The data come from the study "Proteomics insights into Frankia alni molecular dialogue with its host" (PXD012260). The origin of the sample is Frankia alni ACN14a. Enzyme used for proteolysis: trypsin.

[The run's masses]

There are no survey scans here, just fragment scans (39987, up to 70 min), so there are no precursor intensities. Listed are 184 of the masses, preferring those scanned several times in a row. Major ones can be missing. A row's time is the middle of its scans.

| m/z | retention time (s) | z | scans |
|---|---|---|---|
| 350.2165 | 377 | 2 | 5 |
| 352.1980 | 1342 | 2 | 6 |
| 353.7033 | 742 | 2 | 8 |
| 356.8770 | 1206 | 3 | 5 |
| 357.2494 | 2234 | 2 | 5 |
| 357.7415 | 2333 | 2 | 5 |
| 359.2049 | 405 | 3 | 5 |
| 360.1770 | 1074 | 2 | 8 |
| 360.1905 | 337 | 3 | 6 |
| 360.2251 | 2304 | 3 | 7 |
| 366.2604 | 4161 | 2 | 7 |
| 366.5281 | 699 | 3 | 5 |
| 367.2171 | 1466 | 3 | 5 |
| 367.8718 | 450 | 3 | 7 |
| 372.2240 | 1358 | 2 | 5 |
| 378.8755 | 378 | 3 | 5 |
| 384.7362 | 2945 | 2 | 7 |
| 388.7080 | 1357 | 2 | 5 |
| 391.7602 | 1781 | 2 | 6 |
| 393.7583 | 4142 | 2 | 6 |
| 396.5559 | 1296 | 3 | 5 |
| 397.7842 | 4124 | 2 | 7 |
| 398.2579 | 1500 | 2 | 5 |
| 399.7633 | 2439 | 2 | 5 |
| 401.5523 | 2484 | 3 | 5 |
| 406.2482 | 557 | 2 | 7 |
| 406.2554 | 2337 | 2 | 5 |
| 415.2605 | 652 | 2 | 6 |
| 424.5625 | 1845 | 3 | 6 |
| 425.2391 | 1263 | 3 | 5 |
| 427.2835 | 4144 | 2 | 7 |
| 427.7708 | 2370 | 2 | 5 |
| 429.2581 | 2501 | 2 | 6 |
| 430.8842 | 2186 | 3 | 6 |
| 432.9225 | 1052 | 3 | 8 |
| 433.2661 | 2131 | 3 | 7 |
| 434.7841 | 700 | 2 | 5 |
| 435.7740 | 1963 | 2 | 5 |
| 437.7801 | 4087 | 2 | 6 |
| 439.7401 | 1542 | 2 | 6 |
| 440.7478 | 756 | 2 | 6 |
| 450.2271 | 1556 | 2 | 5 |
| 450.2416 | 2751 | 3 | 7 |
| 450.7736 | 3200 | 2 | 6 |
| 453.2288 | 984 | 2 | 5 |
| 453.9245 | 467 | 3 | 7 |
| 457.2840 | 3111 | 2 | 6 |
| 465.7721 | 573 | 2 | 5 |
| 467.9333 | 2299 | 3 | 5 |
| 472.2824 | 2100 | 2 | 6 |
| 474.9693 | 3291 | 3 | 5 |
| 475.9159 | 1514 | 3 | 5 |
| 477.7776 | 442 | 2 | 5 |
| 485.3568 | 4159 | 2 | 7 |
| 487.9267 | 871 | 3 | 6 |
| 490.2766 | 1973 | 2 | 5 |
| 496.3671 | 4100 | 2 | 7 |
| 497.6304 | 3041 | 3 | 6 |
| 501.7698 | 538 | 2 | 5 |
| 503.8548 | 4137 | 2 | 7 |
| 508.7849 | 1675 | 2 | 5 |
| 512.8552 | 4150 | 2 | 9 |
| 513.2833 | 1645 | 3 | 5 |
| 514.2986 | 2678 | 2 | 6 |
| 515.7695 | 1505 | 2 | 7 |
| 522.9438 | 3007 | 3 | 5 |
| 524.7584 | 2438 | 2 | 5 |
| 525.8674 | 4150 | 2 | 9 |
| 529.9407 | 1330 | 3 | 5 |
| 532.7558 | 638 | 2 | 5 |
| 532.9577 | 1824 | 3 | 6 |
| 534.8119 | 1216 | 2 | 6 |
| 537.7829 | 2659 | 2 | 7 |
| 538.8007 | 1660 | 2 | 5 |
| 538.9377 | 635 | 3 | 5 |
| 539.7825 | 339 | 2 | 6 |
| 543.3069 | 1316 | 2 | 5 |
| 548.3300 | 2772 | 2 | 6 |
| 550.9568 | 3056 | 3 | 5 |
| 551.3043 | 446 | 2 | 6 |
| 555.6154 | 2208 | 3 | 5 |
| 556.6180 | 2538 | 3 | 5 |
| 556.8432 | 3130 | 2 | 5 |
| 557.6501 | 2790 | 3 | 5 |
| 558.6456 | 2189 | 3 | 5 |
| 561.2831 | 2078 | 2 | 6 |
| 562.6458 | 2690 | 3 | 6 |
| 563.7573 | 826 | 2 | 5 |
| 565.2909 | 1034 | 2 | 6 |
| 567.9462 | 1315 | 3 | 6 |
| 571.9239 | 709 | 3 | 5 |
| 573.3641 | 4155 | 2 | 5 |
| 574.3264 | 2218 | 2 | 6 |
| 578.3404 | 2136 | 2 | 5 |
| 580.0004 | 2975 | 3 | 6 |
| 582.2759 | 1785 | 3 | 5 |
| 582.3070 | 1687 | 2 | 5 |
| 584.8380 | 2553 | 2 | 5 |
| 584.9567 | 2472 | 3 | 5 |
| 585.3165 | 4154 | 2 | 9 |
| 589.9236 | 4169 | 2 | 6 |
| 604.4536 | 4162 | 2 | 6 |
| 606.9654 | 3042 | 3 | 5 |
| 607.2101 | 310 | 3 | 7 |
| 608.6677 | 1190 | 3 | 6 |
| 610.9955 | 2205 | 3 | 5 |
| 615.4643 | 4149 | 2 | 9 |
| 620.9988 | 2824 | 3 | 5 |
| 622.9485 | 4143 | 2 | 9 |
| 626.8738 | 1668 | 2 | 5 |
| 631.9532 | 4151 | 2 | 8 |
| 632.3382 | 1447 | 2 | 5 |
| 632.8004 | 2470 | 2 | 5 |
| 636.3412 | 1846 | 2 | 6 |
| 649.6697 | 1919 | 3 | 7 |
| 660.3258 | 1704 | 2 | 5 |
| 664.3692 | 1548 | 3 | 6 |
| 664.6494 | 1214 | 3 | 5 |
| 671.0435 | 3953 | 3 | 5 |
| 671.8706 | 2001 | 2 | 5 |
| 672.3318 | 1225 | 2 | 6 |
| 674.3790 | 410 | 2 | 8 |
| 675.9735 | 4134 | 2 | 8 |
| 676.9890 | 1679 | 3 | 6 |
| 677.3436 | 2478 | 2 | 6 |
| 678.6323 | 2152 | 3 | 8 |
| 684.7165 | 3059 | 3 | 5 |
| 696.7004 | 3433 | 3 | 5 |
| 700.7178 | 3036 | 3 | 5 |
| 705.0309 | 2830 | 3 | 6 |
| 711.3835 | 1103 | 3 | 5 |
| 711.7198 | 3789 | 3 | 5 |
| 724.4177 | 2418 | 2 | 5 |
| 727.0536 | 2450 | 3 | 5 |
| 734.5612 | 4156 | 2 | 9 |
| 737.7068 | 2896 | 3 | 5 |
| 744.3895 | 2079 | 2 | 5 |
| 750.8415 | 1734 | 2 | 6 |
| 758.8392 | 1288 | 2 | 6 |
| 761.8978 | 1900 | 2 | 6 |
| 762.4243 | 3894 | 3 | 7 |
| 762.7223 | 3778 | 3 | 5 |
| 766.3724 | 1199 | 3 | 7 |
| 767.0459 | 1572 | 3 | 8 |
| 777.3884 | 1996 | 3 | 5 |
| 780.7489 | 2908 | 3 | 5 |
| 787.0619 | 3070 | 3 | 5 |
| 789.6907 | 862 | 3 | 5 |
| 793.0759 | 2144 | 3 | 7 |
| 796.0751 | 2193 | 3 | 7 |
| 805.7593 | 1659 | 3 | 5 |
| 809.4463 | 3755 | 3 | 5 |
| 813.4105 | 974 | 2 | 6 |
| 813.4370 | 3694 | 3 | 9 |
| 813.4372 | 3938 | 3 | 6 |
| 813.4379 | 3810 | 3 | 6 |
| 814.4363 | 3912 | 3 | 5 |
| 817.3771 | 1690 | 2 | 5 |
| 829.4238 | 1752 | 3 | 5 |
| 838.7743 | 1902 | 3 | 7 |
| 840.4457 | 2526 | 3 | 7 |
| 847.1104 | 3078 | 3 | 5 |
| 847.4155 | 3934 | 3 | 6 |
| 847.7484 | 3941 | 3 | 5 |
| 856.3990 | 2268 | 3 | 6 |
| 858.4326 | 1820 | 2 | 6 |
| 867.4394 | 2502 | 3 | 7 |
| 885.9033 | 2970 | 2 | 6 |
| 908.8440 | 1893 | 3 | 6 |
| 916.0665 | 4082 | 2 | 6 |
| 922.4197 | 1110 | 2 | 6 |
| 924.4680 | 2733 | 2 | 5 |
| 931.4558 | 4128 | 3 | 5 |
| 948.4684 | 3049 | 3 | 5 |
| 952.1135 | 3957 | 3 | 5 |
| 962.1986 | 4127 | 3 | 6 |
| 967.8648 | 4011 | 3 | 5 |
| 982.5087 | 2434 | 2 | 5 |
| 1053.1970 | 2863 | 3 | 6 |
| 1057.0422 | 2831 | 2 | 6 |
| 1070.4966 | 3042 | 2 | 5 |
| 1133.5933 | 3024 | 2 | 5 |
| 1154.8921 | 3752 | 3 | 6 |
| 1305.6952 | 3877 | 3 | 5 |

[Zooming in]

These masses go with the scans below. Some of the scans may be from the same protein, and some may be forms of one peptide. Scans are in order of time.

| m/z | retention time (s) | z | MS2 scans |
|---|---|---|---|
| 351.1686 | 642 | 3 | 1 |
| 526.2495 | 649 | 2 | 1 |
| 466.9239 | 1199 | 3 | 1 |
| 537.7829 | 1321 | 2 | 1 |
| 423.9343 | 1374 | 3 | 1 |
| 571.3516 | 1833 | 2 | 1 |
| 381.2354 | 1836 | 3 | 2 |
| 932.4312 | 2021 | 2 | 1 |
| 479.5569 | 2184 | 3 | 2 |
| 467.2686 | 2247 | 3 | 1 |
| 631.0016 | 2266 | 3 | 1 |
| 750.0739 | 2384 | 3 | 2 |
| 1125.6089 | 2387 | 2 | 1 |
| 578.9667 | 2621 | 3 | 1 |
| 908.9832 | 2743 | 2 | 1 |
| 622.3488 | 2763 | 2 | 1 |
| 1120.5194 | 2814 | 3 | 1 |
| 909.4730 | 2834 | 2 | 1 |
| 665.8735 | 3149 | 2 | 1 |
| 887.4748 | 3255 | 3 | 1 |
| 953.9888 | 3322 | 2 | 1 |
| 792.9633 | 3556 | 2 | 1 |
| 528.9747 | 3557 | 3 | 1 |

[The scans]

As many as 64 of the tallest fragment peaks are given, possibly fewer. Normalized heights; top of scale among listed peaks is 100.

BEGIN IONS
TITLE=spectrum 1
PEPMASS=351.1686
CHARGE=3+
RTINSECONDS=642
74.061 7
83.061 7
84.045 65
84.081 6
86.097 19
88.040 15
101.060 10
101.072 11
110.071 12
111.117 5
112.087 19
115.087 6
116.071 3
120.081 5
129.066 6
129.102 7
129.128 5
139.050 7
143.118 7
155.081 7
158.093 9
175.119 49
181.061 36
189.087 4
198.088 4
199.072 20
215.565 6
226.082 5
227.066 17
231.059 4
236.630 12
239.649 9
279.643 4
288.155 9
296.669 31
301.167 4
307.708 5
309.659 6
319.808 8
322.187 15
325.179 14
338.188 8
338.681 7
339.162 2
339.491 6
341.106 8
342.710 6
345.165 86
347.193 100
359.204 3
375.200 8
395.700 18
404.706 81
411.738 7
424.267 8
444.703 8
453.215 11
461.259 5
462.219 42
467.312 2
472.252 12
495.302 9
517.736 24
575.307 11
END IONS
Possible sequences: {"QDDTNRFR": "confident"}
From: Alpha/beta hydrolase domain-containing protein (FRAAL0319, Q0RTV3)
Marked peaks: imm T 74.061; imm Q-NH3 84.045; imm D 88.040; a1 101.072; imm R-NH3 112.087; imm F 120.081; y1-NH3 158.093; y1 175.119; b2-H2O 226.082; b2-NH3 227.066; internal-DD 231.059; y3++ 239.649; y4-NH3++ 288.155; y4++ 296.669; y2 322.187; y5-H2O++ 338.188; y5-NH3++ 338.681; b3-H2O 341.106; parent-H2O+++ 345.165; y5++ 347.193; y6-H2O++ 395.700; y6++ 404.706; y7-H2O++ 453.215; y3-NH3 461.259; y7++ 462.219; y4-NH3 575.307

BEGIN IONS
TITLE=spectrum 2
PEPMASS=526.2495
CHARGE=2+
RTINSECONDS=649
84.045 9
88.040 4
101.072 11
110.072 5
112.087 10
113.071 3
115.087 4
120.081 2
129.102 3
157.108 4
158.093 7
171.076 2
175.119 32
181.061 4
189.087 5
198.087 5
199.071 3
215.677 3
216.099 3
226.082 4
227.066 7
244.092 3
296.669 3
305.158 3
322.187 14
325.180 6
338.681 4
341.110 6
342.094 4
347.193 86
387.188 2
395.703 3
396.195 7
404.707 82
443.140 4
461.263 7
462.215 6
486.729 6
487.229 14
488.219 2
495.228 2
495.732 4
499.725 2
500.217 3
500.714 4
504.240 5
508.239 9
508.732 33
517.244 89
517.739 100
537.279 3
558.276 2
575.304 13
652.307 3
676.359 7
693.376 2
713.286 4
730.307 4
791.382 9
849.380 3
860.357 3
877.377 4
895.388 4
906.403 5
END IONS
Same neutral mass as scan 1, in a different charge state and at about the same time. Shared peaks include that scan's y1, y2, y4++, y5++, y6++ and y7++.
Possible sequences: {"QDDTNRFR": "confident"}
From: Alpha/beta hydrolase domain-containing protein (FRAAL0319, Q0RTV3)
Marked peaks: imm Q-NH3 84.045; imm D 88.040; a1 101.072; imm R-NH3 112.087; imm F 120.081; y1-H2O 157.108; y1-NH3 158.093; y1 175.119; a2 216.099; b2-H2O 226.082; b2-NH3 227.066; b2 244.092; y4++ 296.669; y2-NH3 305.158; y2 322.187; y5-NH3++ 338.681; b3-H2O 341.110; b3-NH3 342.094; y5++ 347.193; y6-H2O++ 395.703; y6-NH3++ 396.195; y6++ 404.707; b4-NH3 443.140; y3-NH3 461.263; y7++ 462.215; internal-DTNR 487.229; parent-H2O++ 517.244; parent-NH3++ 517.739; y4-NH3 575.304; y5 693.376; b6-NH3 713.286; b6 730.307; y6-NH3 791.382; a7 849.380; b7-NH3 860.357; b7 877.377; y7-NH3 906.403

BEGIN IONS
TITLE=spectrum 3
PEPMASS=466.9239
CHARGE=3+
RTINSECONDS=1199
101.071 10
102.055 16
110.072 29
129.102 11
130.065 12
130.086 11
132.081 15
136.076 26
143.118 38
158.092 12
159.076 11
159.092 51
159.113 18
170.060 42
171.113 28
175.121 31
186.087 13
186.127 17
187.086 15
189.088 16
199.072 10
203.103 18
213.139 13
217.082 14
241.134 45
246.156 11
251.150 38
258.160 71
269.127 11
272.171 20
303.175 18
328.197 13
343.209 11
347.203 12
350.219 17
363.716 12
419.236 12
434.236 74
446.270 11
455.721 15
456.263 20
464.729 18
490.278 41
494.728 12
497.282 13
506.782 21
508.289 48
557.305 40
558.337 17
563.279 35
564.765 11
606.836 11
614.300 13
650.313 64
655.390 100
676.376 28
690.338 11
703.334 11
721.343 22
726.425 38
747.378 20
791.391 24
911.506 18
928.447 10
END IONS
Possible sequences: {"WVTTGQAPSKAPR": "fairly confident"}
From: Alpha/beta hydrolase domain-containing protein (FRAAL0319, Q0RTV3)
Marked peaks: imm Q 101.071; y1-NH3 158.092; imm W 159.092; y1 175.121; a2 258.160; y2 272.171; y6++ 328.197; y3 343.209; y7++ 363.716; y8-NH3++ 419.236; y9++ 456.263; y10++ 506.782; y11++ 557.305; y5 558.337; y12++ 606.836; y6 655.390; y7 726.425; y9 911.506; b9 928.447
Another precursor seems to contribute: LHVSAPAASESTAR, 3+, precursor 466.24. Ions: y2 246.156; b2 251.150; y3 347.203; b3 350.219; y4 434.236; b5 508.289; y5 563.279; y6 650.313; b7 676.376; y7 721.343

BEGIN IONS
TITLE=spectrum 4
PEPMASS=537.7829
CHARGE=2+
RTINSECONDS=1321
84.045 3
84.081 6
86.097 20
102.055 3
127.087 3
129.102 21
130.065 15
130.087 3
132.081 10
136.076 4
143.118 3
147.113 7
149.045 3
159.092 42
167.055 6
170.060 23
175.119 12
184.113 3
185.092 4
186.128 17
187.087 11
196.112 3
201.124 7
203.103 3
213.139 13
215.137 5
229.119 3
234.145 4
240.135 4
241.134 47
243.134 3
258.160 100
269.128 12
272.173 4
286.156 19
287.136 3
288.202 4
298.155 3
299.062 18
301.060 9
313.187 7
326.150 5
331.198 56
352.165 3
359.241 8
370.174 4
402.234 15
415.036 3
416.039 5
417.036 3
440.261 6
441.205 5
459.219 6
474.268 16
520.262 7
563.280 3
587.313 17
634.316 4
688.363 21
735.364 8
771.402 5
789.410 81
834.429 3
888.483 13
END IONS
Compared with scan 3, the neutral mass is about 324.20 Da lighter. Moved by the same mass: that scan's y5 to 234.145 (y2 here), y6 to 331.198 (y3 here), y7 to 402.234 (y4 here), y9 to 587.313 (y6 here).
Possible sequences: {"WVTTGQAPSK": "confident"}
From: Alpha/beta hydrolase domain-containing protein (FRAAL0319, Q0RTV3)
Marked peaks: imm Q-NH3 84.045; imm K-NH3 84.081; y1-H2O 129.102; y1-NH3 130.087; y1 147.113; imm W 159.092; internal-PS 185.092; internal-VT 201.124; internal-TT 203.103; y2 234.145; a2 258.160; b2 286.156; internal-TGQ 287.136; y3-H2O 313.187; y3 331.198; y4 402.234; y6 587.313; y7 688.363; y8-H2O 771.402; y8 789.410; y9 888.483

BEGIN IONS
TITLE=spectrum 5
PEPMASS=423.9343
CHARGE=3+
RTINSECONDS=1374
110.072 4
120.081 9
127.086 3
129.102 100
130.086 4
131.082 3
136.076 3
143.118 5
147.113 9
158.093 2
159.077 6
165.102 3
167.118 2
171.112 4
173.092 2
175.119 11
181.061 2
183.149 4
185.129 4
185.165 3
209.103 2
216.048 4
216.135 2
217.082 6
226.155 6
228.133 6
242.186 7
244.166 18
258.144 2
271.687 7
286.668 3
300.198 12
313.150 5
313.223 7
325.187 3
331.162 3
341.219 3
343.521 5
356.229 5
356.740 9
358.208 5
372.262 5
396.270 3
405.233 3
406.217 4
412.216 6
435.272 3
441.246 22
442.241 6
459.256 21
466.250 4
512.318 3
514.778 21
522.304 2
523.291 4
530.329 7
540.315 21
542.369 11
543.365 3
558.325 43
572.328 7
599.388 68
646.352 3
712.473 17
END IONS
Possible sequences: {"KSAATVLGGLKPK": "confident"}
From: Alpha/beta hydrolase domain-containing protein (FRAAL0319, Q0RTV3)
Marked peaks: y1-H2O 129.102; y1-NH3 130.086; internal-SA-CO 131.082; internal-LG-CO 143.118; y1 147.113; internal-SA 159.077; internal-LG 171.112; internal-AT 173.092; b2 216.135; y2-H2O 226.155; internal-LGG 228.133; internal-LK 242.186; y2 244.166; y5++ 271.687; y6++ 300.198; internal-SAAT 331.162; internal-LGGL 341.219; internal-GGLK 356.229; y7++ 356.740; b4 358.208; y3 372.262; b5-H2O 441.246; b5 459.256; a6 530.329; b6-H2O 540.315; y5 542.369; b6 558.325; y6 599.388; y7 712.473

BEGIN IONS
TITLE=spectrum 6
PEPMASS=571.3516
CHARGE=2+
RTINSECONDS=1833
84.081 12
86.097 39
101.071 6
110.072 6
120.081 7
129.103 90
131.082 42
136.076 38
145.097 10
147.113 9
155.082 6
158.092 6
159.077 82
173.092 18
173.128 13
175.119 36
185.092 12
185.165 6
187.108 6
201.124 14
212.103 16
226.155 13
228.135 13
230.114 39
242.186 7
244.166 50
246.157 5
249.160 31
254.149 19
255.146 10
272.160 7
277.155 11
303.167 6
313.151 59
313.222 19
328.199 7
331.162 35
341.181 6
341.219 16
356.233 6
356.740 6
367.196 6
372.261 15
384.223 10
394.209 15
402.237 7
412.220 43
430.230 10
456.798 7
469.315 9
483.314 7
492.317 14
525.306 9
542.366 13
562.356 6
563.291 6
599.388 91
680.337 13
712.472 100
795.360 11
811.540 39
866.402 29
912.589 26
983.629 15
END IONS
Compared with scan 5, this peptide measures about 128.09 Da lighter. Recurring here: that scan's y1, y2, y3, y5, y6, y7 and y7++. Moved by the same mass: scan 5's b4 to 230.114 (b3 here), b5 to 331.162 (b4 here), b6 to 430.230 (b5 here).
Possible sequences: {"SAATVLGGLKPK": "confident"}
From: Alpha/beta hydrolase domain-containing protein (FRAAL0319, Q0RTV3)
Marked peaks: imm K-NH3 84.081; imm L/I 86.097; y1-H2O 129.103; a2 131.082; internal-AT-CO 145.097; y1 147.113; internal-AT-H2O 155.082; b2 159.077; internal-AT 173.092; internal-TV-CO 173.128; internal-TV 201.124; b3-H2O 212.103; y2-H2O 226.155; internal-LGG 228.135; b3 230.114; internal-LK 242.186; y2 244.166; internal-ATV-H2O 254.149; internal-ATV 272.160; a4 303.167; b4-H2O 313.151; b4 331.162; internal-LGGL 341.219; y7++ 356.740; y3 372.261; a5 402.237; b5-H2O 412.220; b5 430.230; y9++ 456.798; y10-H2O++ 483.314; y10++ 492.317; b6-H2O 525.306; y5 542.366; y6 599.388; y7 712.472; y8 811.540; y9 912.589; y10 983.629

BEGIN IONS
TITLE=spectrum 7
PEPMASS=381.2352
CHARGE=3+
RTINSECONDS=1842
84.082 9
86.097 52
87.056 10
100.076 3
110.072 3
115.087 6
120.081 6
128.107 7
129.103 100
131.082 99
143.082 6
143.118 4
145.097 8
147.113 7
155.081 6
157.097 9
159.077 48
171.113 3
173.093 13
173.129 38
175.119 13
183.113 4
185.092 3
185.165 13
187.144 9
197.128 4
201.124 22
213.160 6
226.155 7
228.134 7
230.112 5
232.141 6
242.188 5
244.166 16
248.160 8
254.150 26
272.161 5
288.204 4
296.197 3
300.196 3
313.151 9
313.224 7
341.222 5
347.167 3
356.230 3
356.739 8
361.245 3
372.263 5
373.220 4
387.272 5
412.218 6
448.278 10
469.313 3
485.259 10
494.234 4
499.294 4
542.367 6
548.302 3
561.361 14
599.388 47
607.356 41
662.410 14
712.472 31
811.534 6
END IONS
Same neutral mass as scan 6, at another charge and at about the same time. Shared peaks include that scan's y1, y2, y3, y5, y6, y7, y7++ and y8.
Possible sequences: {"SAATVLGGLKPK": "confident"}
From: Alpha/beta hydrolase domain-containing protein (FRAAL0319, Q0RTV3)
Marked peaks: imm K-NH3 84.082; imm L/I 86.097; internal-AA-CO 115.087; y1-H2O 129.103; a2 131.082; internal-AA 143.082; internal-LG-CO 143.118; internal-AT-CO 145.097; y1 147.113; internal-AT-H2O 155.081; b2 159.077; internal-LG 171.113; internal-AT 173.093; internal-TV-CO 173.129; internal-TV-H2O 183.113; internal-VL-CO 185.165; internal-TV 201.124; internal-VL 213.160; y2-H2O 226.155; internal-LGG 228.134; b3 230.112; internal-LK 242.188; y2 244.166; internal-ATV-H2O 254.150; internal-ATV 272.161; y6++ 300.196; b4-H2O 313.151; internal-GGLK 356.230; y7++ 356.739; y3 372.263; b5-H2O 412.218; y5 542.367; y6 599.388; y7 712.472; y8 811.534

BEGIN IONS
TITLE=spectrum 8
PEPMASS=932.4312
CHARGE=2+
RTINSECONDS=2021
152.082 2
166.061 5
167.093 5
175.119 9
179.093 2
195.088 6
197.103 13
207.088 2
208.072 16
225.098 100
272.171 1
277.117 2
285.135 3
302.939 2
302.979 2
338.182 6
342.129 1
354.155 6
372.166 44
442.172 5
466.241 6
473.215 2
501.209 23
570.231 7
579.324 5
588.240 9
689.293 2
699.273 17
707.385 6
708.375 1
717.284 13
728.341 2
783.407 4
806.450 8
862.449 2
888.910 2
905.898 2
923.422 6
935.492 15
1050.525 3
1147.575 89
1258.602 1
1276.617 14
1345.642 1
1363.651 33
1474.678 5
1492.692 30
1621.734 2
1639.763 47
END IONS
Possible sequences: {"SHFESEPDEVQLQYR": "confident"}
From: Transcriptional regulator (GntR-family) (FRAAL4852, Q0RG96)
Marked peaks: y1 175.119; a2 197.103; b2-H2O 207.088; b2 225.098; internal-FE 277.117; internal-HF 285.135; y2 338.182; internal-EPD 342.129; b3-H2O 354.155; b3 372.166; y3 466.241; a4 473.215; b4 501.209; b5-H2O 570.231; y4 579.324; b5 588.240; a6 689.293; b6-H2O 699.273; y5 707.385; b6 717.284; y6 806.450; y14++ 888.910; parent-H2O++ 923.422; y7 935.492; y8 1050.525; y9 1147.575; y10-H2O 1258.602; y10 1276.617; y11-H2O 1345.642; y11 1363.651; y12-H2O 1474.678; y12 1492.692; y13 1639.763

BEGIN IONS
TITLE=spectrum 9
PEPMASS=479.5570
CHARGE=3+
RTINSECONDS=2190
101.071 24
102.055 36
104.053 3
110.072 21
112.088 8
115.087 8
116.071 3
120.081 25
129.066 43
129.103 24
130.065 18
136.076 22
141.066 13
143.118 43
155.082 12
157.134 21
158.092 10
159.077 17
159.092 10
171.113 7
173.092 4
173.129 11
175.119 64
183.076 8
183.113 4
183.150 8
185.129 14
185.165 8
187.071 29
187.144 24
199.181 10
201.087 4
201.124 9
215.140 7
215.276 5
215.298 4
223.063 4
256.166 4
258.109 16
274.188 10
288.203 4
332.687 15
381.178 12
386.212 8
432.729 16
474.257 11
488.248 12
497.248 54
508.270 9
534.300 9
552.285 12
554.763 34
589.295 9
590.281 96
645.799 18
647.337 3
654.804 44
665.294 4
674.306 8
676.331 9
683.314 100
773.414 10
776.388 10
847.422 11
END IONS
Possible sequences: {"AGEADEAERFWR": "confident"}
From: Transcriptional regulator (GntR-family) (FRAAL4852, Q0RG96)
Marked peaks: a2 101.071; imm E 102.055; imm R-NH3 112.088; imm F 120.081; b2 129.066; y1-NH3 158.092; internal-GE-CO 159.077; imm W 159.092; internal-EA-CO 173.092; y1 175.119; internal-EA-H2O 183.076; internal-GE 187.071; internal-EA 201.087; b3 258.109; y4++ 332.687; y6++ 432.729; y7-H2O++ 488.248; y7++ 497.248; y3 508.270; y8++ 554.763; y9++ 590.281; y10-H2O++ 645.799; y4-NH3 647.337; y10++ 654.804; y11-H2O++ 674.306; y11++ 683.314; y5-NH3 776.388; y6-NH3 847.422

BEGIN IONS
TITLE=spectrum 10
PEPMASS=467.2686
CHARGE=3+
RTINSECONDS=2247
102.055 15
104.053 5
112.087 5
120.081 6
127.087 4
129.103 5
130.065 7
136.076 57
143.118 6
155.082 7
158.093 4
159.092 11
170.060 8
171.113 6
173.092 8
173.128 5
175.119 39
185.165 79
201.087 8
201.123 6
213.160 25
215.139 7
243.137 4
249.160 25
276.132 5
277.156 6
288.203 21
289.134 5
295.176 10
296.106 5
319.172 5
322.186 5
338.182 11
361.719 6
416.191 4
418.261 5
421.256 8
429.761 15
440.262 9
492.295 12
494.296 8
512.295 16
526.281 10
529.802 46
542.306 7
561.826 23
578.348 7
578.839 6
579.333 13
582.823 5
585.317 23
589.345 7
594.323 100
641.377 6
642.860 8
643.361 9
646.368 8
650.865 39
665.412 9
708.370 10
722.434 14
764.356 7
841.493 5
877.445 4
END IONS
Possible sequences: {"VLEAESLVEVRR": "fairly confident"}
From: Transcriptional regulator (GntR-family) (FRAAL4852, Q0RG96)
Marked peaks: imm E 102.055; imm R-NH3 112.087; y1-NH3 158.093; internal-EA-CO 173.092; internal-SL-CO 173.128; y1 175.119; a2 185.165; internal-EA 201.087; internal-SL 201.123; b2 213.160; y7++ 429.761; y9++ 529.802; y4-NH3 542.306; y10-H2O++ 585.317; y10++ 594.323; y5-NH3 641.377; y11++ 650.865; y7-NH3 841.493

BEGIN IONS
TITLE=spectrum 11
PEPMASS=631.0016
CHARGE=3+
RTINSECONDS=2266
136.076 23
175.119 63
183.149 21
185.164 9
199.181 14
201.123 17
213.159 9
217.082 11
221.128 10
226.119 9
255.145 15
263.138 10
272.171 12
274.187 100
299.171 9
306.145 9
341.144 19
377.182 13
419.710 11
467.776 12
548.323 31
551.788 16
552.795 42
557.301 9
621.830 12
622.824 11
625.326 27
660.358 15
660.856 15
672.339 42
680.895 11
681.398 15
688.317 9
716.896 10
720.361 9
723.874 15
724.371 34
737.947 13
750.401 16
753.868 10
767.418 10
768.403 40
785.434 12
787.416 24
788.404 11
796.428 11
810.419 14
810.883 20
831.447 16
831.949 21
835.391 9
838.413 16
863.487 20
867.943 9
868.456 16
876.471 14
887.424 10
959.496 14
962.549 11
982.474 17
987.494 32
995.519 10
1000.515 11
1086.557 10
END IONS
Possible sequences: {"RMIVTGELRDGDYLPR": "confident"}
From: Transcriptional regulator (GntR-family) (FRAAL4852, Q0RG96)
Marked peaks: imm Y 136.076; y1 175.119; b3++ 201.123; y2-NH3 255.145; y2 272.171; y4 548.323; y9++ 552.795; parent-NH3+++ 625.326; b12++ 672.339; y6 720.361; b13++ 753.868; b7 787.416; b14++ 810.419; y7 835.391; y15++ 867.943; y9-H2O 1086.557
Another precursor seems to contribute: GGAIVLTSSSAGLK, 2+, precursor 630.86. Ions: b4 299.171; y8 750.401; y9 863.487; y10 962.549

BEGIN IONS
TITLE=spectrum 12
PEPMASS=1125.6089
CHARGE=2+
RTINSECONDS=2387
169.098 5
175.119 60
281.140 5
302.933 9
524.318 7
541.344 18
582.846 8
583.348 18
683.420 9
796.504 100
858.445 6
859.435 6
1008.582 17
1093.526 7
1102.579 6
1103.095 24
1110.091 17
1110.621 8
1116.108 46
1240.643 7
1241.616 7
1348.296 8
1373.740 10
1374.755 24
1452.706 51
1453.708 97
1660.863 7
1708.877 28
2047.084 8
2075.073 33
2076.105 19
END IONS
Possible sequences: {"AGTASALSQAPERPDIAAPAVVR picked at isotope +2": "leaning", "AGTASALSQ[Deamidated]APERPDIAAPAVVR picked at isotope +1": "doubtful"}
From: Alpha/beta hydrolase domain-containing protein (FRAAL0319, Q0RTV3)
Marked peaks (first sequence): internal-AP 169.098; y1 175.119; y5-NH3 524.318; y5 541.344; y11++ 582.846; y11++ 13C 583.348; y7 683.420; y8 796.504; y10 1008.582; y13-NH3 1373.740; y13-NH3 13C 1374.755; b15 1452.706; b15 13C 1453.708

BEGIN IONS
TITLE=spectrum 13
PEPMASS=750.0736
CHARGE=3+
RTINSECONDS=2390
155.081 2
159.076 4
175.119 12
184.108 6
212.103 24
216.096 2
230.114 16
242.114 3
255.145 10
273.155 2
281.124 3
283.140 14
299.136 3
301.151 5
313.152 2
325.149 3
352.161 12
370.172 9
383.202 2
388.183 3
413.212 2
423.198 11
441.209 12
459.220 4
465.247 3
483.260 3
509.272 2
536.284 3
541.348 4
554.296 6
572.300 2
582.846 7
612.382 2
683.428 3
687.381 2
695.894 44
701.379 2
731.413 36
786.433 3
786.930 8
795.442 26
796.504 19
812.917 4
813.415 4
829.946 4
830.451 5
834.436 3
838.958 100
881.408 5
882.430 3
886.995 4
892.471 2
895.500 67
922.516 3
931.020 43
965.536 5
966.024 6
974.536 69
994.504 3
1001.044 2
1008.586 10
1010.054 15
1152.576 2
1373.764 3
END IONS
Possible sequences: {"AGTASALSQAPERPDIAAPAVVR": "confident"}
From: Alpha/beta hydrolase domain-containing protein (FRAAL0319, Q0RTV3)
Marked peaks: internal-GT 159.076; y1 175.119; b3-H2O 212.103; internal-SQ 216.096; b3 230.114; a4 273.155; b4-H2O 283.140; b4 301.151; b5-H2O 370.172; internal-PER 383.202; b5 388.183; b6-H2O 441.209; b6 459.220; y5 541.348; b7-H2O 554.296; b7 572.300; y11++ 582.846; y6 612.382; y13-NH3++ 687.381; y13++ 695.894; y14++ 731.413; y15-H2O++ 786.433; y15-NH3++ 786.930; y15++ 795.442; y8 796.504; y16-H2O++ 829.946; y16-NH3++ 830.451; y16++ 838.958; y17-NH3++ 886.995; y17++ 895.500; y18++ 931.020; y19-H2O++ 965.536; y19-NH3++ 966.024; y19++ 974.536; y20-H2O++ 1001.044; y10 1008.586; y20++ 1010.054; y13-NH3 1373.764

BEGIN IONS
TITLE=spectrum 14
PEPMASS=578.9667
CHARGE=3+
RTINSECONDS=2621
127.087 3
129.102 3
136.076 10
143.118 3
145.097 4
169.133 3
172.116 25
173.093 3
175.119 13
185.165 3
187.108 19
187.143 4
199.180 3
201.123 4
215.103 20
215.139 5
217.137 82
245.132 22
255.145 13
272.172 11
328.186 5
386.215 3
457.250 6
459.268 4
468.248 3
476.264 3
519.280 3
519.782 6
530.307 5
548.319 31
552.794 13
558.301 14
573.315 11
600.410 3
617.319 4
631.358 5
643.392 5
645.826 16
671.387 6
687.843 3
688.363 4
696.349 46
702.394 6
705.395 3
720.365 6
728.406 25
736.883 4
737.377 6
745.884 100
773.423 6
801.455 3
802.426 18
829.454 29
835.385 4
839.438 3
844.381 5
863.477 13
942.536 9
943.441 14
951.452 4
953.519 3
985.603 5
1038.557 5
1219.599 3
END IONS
Relative to scan 11, this peptide measures about 156.10 Da lighter. The peaks in common include scan 11's y1, y2, y4, y6 and y9++.
Possible sequences: {"MIVTGELRDGDYLPR": "confident"}
From: Transcriptional regulator (GntR-family) (FRAAL4852, Q0RG96)
Marked peaks: imm Y 136.076; y1 175.119; internal-VT 201.123; a2 217.137; b2 245.132; y2-NH3 255.145; y2 272.172; y4-H2O 530.307; y4 548.319; y9++ 552.794; y10++ 617.319; y11++ 645.826; y12-NH3++ 687.843; y12++ 696.349; y6 720.365; y13-H2O++ 736.883; y13-NH3++ 737.377; y13++ 745.884; y14++ 802.426
Another precursor seems to contribute: DVLTGLTANPR, 2+, precursor 578.82. Ions: b2 215.103; b3 328.186; y3 386.215; y4 457.250; y5 558.301; y6 671.387; y7 728.406; y8 829.454; y9 942.536

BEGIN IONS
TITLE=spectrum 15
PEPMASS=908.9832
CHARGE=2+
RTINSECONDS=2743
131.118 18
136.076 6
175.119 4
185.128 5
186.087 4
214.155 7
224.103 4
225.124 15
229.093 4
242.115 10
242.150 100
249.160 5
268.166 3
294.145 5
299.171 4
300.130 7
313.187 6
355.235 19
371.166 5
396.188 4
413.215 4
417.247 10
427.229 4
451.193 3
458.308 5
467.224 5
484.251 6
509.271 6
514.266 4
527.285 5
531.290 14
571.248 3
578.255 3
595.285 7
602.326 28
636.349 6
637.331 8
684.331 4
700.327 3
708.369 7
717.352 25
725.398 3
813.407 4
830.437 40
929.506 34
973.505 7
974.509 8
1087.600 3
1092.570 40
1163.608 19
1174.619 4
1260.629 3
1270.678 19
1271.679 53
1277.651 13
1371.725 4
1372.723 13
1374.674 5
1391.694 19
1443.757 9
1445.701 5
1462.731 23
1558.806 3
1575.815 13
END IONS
Possible sequences: {"LQIANNAYVLDANGNVK": "confident"}
From: Alpha/beta hydrolase domain-containing protein (FRAAL0319, Q0RTV3)
Marked peaks: imm Y 136.076; internal-IA 185.128; internal-AN 186.087; a2 214.155; b2-NH3 225.124; internal-NN 229.093; b2 242.150; internal-IAN 299.171; internal-ANN 300.130; internal-QIA 313.187; b3 355.235; internal-ANNA 371.166; internal-IANN 413.215; y4 417.247; internal-QIAN 427.229; y5-NH3 514.266; y5 531.290; y6 602.326; b6-H2O 636.349; b6-NH3 637.331; y7-NH3 700.327; b7-NH3 708.369; y7 717.352; b7 725.398; y8-NH3 813.407; y8 830.437; y9 929.506; y10 1092.570; y11 1163.608; y12-NH3 1260.629; y12 1277.651; y13-NH3 1374.674; y13 1391.694; y14-NH3 1445.701; y14 1462.731; y15 1575.815
Another precursor seems to contribute: GTTLATPSLGNTQDVALR, 2+, precursor 907.98. Ions: y1 175.119; y4 458.308; y9 973.505; y12 1270.678; y13 1371.725

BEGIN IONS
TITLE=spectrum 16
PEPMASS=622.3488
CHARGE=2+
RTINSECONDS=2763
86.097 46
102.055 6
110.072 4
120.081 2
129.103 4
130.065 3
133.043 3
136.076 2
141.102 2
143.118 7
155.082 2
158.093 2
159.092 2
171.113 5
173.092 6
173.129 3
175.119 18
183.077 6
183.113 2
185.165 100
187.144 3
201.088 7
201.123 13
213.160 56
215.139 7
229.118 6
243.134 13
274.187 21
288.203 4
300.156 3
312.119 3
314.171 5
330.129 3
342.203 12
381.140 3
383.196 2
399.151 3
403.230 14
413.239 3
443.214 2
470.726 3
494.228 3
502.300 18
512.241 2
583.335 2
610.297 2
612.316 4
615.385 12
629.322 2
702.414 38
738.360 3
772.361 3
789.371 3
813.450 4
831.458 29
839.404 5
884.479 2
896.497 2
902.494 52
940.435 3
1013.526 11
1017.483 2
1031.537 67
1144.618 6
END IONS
Possible sequences: {"VLEAESLVEVR": "confident"}
From: Transcriptional regulator (GntR-family) (FRAAL4852, Q0RG96)
Marked peaks: imm L/I 86.097; imm E 102.055; y1-NH3 158.093; internal-EA-CO 173.092; internal-SL-CO 173.129; y1 175.119; internal-EA-H2O 183.077; internal-SL-H2O 183.113; a2 185.165; internal-EA 201.088; internal-SL 201.123; b2 213.160; internal-LE-CO 215.139; internal-VE 229.118; internal-LE 243.134; y2 274.187; internal-EAE-H2O 312.119; internal-LEA 314.171; internal-EAE 330.129; b3 342.203; y3 403.230; b4 413.239; internal-LEAE 443.214; y4 502.300; y5 615.385; y6 702.414; y7-H2O 813.450; y7 831.458; y8-H2O 884.479; y8 902.494; y9-H2O 1013.526; y9 1031.537; y10 1144.618

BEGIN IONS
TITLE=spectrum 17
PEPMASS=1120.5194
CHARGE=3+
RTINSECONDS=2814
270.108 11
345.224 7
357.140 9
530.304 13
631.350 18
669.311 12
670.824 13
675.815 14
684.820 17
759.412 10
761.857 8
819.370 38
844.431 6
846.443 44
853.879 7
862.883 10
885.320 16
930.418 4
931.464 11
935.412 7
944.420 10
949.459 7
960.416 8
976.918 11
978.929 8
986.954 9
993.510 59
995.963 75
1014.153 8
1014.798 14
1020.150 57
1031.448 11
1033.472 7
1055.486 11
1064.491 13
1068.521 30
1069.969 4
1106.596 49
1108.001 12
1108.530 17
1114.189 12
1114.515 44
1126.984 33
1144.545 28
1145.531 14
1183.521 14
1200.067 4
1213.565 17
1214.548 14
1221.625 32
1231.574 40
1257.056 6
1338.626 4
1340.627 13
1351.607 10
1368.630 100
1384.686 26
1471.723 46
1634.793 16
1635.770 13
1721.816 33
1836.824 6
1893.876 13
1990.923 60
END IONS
Possible sequences: {"NADPDRYQALSHPGDSYSYDIFSQTGQAVR picked at isotope +1": "confident"}
From: Alpha/beta hydrolase domain-containing protein (FRAAL0319, Q0RTV3)
Marked peaks: internal-PGD 270.108; y3 345.224; internal-PGDS 357.140; y5 530.304; y6 631.350; b12-H2O++ 675.815; b12++ 684.820; y7 759.412; b14++ 761.857; b15++ 819.370; y8 846.443; b16-H2O++ 853.879; b16++ 862.883; b17-H2O++ 935.412; b17++ 944.420; b8 960.416; b18-H2O++ 978.929; y18-H2O++ 986.954; y9 993.510; y18++ 995.963; y27+++ 1020.150; b9 1031.448; y19-H2O++ 1055.486; y19++ 1064.491; y10 1106.596; y20++ 1108.001; parent-H2O+++ 1114.189; parent-NH3+++ 1114.515; b20++ 1126.984; b10 1144.545; b21++ 1183.521; y22++ 1200.067; b11-H2O 1213.565; b11-NH3 1214.548; y11 1221.625; b11 1231.574; b22++ 1257.056; a12 1340.627; b12-NH3 1351.607; b12 1368.630; y12 1384.686; y13 1471.723; y14 1634.793; y15 1721.816; y16 1836.824; y17 1893.876; y18 1990.923

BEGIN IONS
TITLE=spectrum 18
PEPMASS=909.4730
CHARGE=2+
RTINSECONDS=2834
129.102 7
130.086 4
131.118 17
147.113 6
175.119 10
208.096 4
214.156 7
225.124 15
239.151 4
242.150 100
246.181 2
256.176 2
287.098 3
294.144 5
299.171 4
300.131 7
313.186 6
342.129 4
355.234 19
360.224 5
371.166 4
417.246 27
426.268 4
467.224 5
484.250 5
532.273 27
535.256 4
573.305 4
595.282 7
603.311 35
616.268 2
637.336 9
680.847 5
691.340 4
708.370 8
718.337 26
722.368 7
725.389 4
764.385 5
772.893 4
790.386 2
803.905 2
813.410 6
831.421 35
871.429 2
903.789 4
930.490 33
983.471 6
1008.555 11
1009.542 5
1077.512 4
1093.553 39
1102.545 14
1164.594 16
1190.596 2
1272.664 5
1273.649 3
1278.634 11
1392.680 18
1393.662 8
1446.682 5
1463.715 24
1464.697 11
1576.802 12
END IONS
Compared with scan 15, this peptide measures about 0.98 Da heavier. Recurring here: scan 15's b2, b3, b7 and y4. Shifted by that mass: scan 15's y5 to 532.273, y6 to 603.311, y7 to 718.337, y8 to 831.421, y9 to 930.490.
Possible sequences: {"LQIANNAYVLDAN[Deamidated]GNVK": "confident"}
From: Alpha/beta hydrolase domain-containing protein (FRAAL0319, Q0RTV3)
Marked peaks: y1-H2O 129.102; y1-NH3 130.086; y1 147.113; a2 214.156; b2-NH3 225.124; b2 242.150; y2 246.181; internal-N[Deamidated]GN 287.098; internal-IAN 299.171; internal-ANN 300.131; internal-QIA 313.186; b3 355.234; y3 360.224; internal-ANNA 371.166; y4 417.246; b4 426.268; y5 532.273; y6 603.311; b6-NH3 637.336; b7-NH3 708.370; y7 718.337; b7 725.389; y8-H2O 813.410; y8 831.421; b8-NH3 871.429; y9 930.490; y10 1093.553; y11 1164.594; y12 1278.634; y13 1392.680; y14-NH3 1446.682; y14 1463.715; y15 1576.802

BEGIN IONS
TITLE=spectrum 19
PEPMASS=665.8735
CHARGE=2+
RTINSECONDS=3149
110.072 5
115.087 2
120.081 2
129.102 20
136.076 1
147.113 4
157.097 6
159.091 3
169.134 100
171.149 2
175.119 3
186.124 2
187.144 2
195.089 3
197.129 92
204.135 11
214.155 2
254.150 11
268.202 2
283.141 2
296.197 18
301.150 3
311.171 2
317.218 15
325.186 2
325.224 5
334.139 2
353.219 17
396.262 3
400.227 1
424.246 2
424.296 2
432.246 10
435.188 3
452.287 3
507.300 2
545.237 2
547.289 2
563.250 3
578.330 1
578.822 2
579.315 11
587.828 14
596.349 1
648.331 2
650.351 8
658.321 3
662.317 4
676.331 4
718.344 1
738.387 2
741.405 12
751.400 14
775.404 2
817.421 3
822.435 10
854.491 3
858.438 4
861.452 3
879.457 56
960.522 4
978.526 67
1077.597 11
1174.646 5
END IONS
Possible sequences: {"GVPVVGATAFDLGK": "confident"}
From: Alpha/beta hydrolase domain-containing protein (FRAAL0319, Q0RTV3)
Marked peaks: imm F 120.081; a2 129.102; y1 147.113; b2 157.097; internal-VP-CO 169.134; y2-H2O 186.124; internal-VP 197.129; y2 204.135; b3 254.150; internal-VPV 296.197; internal-GATA 301.150; y3 317.218; a4 325.224; internal-AFD 334.139; b4 353.219; a5 424.296; y4 432.246; internal-TAFD 435.188; b5 452.287; y12-H2O++ 578.822; y5 579.315; y12++ 587.828; y6 650.351; y7 751.400; y8 822.435; y9-H2O 861.452; y9 879.457; y10-H2O 960.522; y10 978.526; y11 1077.597; y12 1174.646

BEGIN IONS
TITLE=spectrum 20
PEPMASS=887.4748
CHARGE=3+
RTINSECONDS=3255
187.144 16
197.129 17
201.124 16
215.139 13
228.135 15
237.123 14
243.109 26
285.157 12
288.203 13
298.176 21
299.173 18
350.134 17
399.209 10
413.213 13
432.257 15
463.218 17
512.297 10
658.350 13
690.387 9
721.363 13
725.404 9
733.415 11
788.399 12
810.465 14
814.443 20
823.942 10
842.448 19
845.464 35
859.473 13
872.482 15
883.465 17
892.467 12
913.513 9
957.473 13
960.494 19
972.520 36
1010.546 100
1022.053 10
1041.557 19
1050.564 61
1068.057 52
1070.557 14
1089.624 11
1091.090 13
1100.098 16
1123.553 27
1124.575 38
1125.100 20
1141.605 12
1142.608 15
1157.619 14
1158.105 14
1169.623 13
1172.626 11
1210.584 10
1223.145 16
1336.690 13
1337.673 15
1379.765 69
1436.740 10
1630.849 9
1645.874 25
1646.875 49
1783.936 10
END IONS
Possible sequences: {"LTTYVNAIHPLVN[Deamidated]VYDGYLLHSR picked at isotope +1": "fairly confident"}
From: Alpha/beta hydrolase domain-containing protein (FRAAL0319, Q0RTV3)
Marked peaks: a2 187.144; b2-H2O 197.129; b2 215.139; internal-VNA 285.157; b3-H2O 298.176; internal-NAI 299.173; y3 399.209; y4 512.297; y14++ 823.942; y7 845.464; b8-NH3 859.473; y15-H2O++ 883.465; y15++ 892.467; y8 960.494; y18++ 1041.557; y19++ 1091.090; y9 1123.553; y20++ 1172.626; y21++ 1223.145; y11 1337.673; y12 1436.740; y14 1646.875; y15 1783.936

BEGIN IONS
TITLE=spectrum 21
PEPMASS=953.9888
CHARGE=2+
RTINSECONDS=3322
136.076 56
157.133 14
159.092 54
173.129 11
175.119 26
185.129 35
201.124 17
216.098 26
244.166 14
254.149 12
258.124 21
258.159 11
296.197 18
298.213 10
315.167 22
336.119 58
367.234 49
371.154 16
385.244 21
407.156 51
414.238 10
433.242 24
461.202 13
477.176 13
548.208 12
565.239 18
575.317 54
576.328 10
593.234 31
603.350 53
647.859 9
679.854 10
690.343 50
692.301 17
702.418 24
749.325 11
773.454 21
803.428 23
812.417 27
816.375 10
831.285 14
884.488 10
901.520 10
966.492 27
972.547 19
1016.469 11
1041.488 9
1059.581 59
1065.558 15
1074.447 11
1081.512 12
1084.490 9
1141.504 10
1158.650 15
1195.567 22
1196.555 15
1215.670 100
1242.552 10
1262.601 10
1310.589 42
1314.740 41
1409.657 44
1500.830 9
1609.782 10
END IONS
Possible sequences: {"DGYAWVGVSAQAVGLNATK": "confident"}
From: Alpha/beta hydrolase domain-containing protein (FRAAL0319, Q0RTV3)
Marked peaks: imm Y 136.076; imm W 159.092; internal-AW 258.124; internal-GVSA 315.167; b3 336.119; b4 407.156; y4 433.242; a5 565.239; b5 593.234; y6 603.350; b6 692.301; y7 702.418; b7 749.325; y8 773.454; y9-NH3 884.488; y9 901.520; y10 972.547; y11 1059.581; y12 1158.650; y13 1215.670; y14 1314.740; y15 1500.830

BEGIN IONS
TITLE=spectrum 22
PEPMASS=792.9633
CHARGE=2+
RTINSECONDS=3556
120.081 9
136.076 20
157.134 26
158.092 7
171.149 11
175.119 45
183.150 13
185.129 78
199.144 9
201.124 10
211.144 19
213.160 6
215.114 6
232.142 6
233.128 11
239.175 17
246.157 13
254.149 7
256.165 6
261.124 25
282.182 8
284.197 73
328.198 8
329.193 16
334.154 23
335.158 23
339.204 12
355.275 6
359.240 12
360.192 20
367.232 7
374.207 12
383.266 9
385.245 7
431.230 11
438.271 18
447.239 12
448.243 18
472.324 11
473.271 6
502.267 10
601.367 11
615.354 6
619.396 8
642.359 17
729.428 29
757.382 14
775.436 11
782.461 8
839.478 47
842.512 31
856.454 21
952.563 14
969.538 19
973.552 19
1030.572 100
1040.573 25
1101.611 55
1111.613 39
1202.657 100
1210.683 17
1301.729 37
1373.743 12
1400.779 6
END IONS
Possible sequences: {"ALVVTAGMIQEILAR": "confident"}
From: Transcriptional regulator (GntR-family) (FRAAL4852, Q0RG96)
Marked peaks: a2 157.134; y1-NH3 158.092; internal-VV-CO 171.149; y1 175.119; b2 185.129; internal-VV 199.144; internal-VT 201.124; internal-LV 213.160; y2 246.157; b3 284.197; y3 359.240; b4 383.266; y4 472.324; y5 601.367; y12-H2O++ 642.359; y6 729.428; y7 842.512; y8 973.552; y9 1030.572; y10 1101.611; y11 1202.657; y12 1301.729

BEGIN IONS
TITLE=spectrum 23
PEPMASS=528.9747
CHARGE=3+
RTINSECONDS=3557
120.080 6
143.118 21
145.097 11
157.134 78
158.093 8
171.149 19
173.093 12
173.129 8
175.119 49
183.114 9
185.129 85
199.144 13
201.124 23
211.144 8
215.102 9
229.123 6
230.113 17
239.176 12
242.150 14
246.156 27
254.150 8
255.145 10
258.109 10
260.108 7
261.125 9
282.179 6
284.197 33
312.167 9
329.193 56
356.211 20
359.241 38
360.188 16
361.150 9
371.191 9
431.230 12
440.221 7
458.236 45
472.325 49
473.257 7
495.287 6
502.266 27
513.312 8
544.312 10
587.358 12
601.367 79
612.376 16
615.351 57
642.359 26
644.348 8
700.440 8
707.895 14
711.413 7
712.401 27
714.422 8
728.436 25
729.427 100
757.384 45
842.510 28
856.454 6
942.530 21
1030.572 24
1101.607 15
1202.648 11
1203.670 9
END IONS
The same neutral mass as scan 22, in a different charge state and at about the same time. Recurring here: that scan's y3, y4, y5, y6, y7, y9, y10 and y11.
Possible sequences: {"ALVVTAGMIQEILAR": "confident"}
From: Transcriptional regulator (GntR-family) (FRAAL4852, Q0RG96)
Marked peaks: internal-TA-CO 145.097; a2 157.134; y1-NH3 158.093; internal-VV-CO 171.149; internal-TA 173.093; internal-VT-CO 173.129; y1 175.119; internal-VT-H2O 183.114; b2 185.129; internal-VV 199.144; internal-VT 201.124; internal-TAG 230.113; internal-IQ 242.150; y2 246.156; internal-QE 258.109; internal-AGM 260.108; b3 284.197; y6-H2O++ 356.211; y3 359.241; internal-IQE 371.191; y4 472.325; y5 601.367; b7 612.376; y12-H2O++ 642.359; y6-H2O 711.413; y6-NH3 712.401; y6 729.427; y7 842.510; y9 1030.572; y10 1101.607; y11 1202.648

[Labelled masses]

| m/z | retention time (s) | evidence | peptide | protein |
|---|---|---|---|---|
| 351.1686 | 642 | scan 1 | QDDTNRFR | Alpha/beta hydrolase domain-containing protein (Q0RTV3) |
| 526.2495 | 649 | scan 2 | QDDTNRFR | Alpha/beta hydrolase domain-containing protein (Q0RTV3) |
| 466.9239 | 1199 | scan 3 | WVTTGQAPSKAPR | Alpha/beta hydrolase domain-containing protein (Q0RTV3) |
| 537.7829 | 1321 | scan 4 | WVTTGQAPSK | Alpha/beta hydrolase domain-containing protein (Q0RTV3) |
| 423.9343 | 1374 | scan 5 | KSAATVLGGLKPK | Alpha/beta hydrolase domain-containing protein (Q0RTV3) |
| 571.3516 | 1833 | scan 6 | SAATVLGGLKPK | Alpha/beta hydrolase domain-containing protein (Q0RTV3) |
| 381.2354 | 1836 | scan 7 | SAATVLGGLKPK | Alpha/beta hydrolase domain-containing protein (Q0RTV3) |
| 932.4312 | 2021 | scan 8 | SHFESEPDEVQLQYR | Transcriptional regulator (GntR-family) (Q0RG96) |
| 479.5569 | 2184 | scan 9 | AGEADEAERFWR | Transcriptional regulator (GntR-family) (Q0RG96) |
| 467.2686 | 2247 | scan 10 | VLEAESLVEVRR | Transcriptional regulator (GntR-family) (Q0RG96) |
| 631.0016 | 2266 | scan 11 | RMIVTGELRDGDYLPR | Transcriptional regulator (GntR-family) (Q0RG96) |
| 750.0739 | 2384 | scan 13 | AGTASALSQAPERPDIAAPAVVR | Alpha/beta hydrolase domain-containing protein (Q0RTV3) |
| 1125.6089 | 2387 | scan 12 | AGTASALSQAPERPDIAAPAVVR picked at isotope +2 (uncertain) | Alpha/beta hydrolase domain-containing protein (Q0RTV3) |
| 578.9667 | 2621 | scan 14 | MIVTGELRDGDYLPR | Transcriptional regulator (GntR-family) (Q0RG96) |
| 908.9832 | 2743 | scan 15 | LQIANNAYVLDANGNVK | Alpha/beta hydrolase domain-containing protein (Q0RTV3) |
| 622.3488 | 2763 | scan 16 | VLEAESLVEVR | Transcriptional regulator (GntR-family) (Q0RG96) |
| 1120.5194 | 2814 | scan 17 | NADPDRYQALSHPGDSYSYDIFSQTGQAVR picked at isotope +1 | Alpha/beta hydrolase domain-containing protein (Q0RTV3) |
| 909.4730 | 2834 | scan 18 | LQIANNAYVLDAN[Deamidated]GNVK | Alpha/beta hydrolase domain-containing protein (Q0RTV3) |
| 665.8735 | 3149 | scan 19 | GVPVVGATAFDLGK | Alpha/beta hydrolase domain-containing protein (Q0RTV3) |
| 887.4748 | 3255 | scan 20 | LTTYVNAIHPLVN[Deamidated]VYDGYLLHSR picked at isotope +1 | Alpha/beta hydrolase domain-containing protein (Q0RTV3) |
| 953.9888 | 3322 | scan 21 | DGYAWVGVSAQAVGLNATK | Alpha/beta hydrolase domain-containing protein (Q0RTV3) |
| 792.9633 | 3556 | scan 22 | ALVVTAGMIQEILAR | Transcriptional regulator (GntR-family) (Q0RG96) |
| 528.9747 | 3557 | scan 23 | ALVVTAGMIQEILAR | Transcriptional regulator (GntR-family) (Q0RG96) |

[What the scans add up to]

- Scans 1, 2, 3, 4, 5, 6, 7, 12, 13, 15, 17, 18, 19, 20 and 21: 11 peptides of Alpha/beta hydrolase domain-containing protein (FRAAL0319, Q0RTV3). These scans cover residues 62-75, 160-221, 235-280, 310-317 and 387-416 of its 504 residues.
- Scans 8, 9, 10, 11, 14, 16, 22 and 23: 7 peptides of Transcriptional regulator (GntR-family) (FRAAL4852, Q0RG96). These scans cover residues 32-47, 68-79, 179-193, 201-215 and 230-241 of its 265 residues.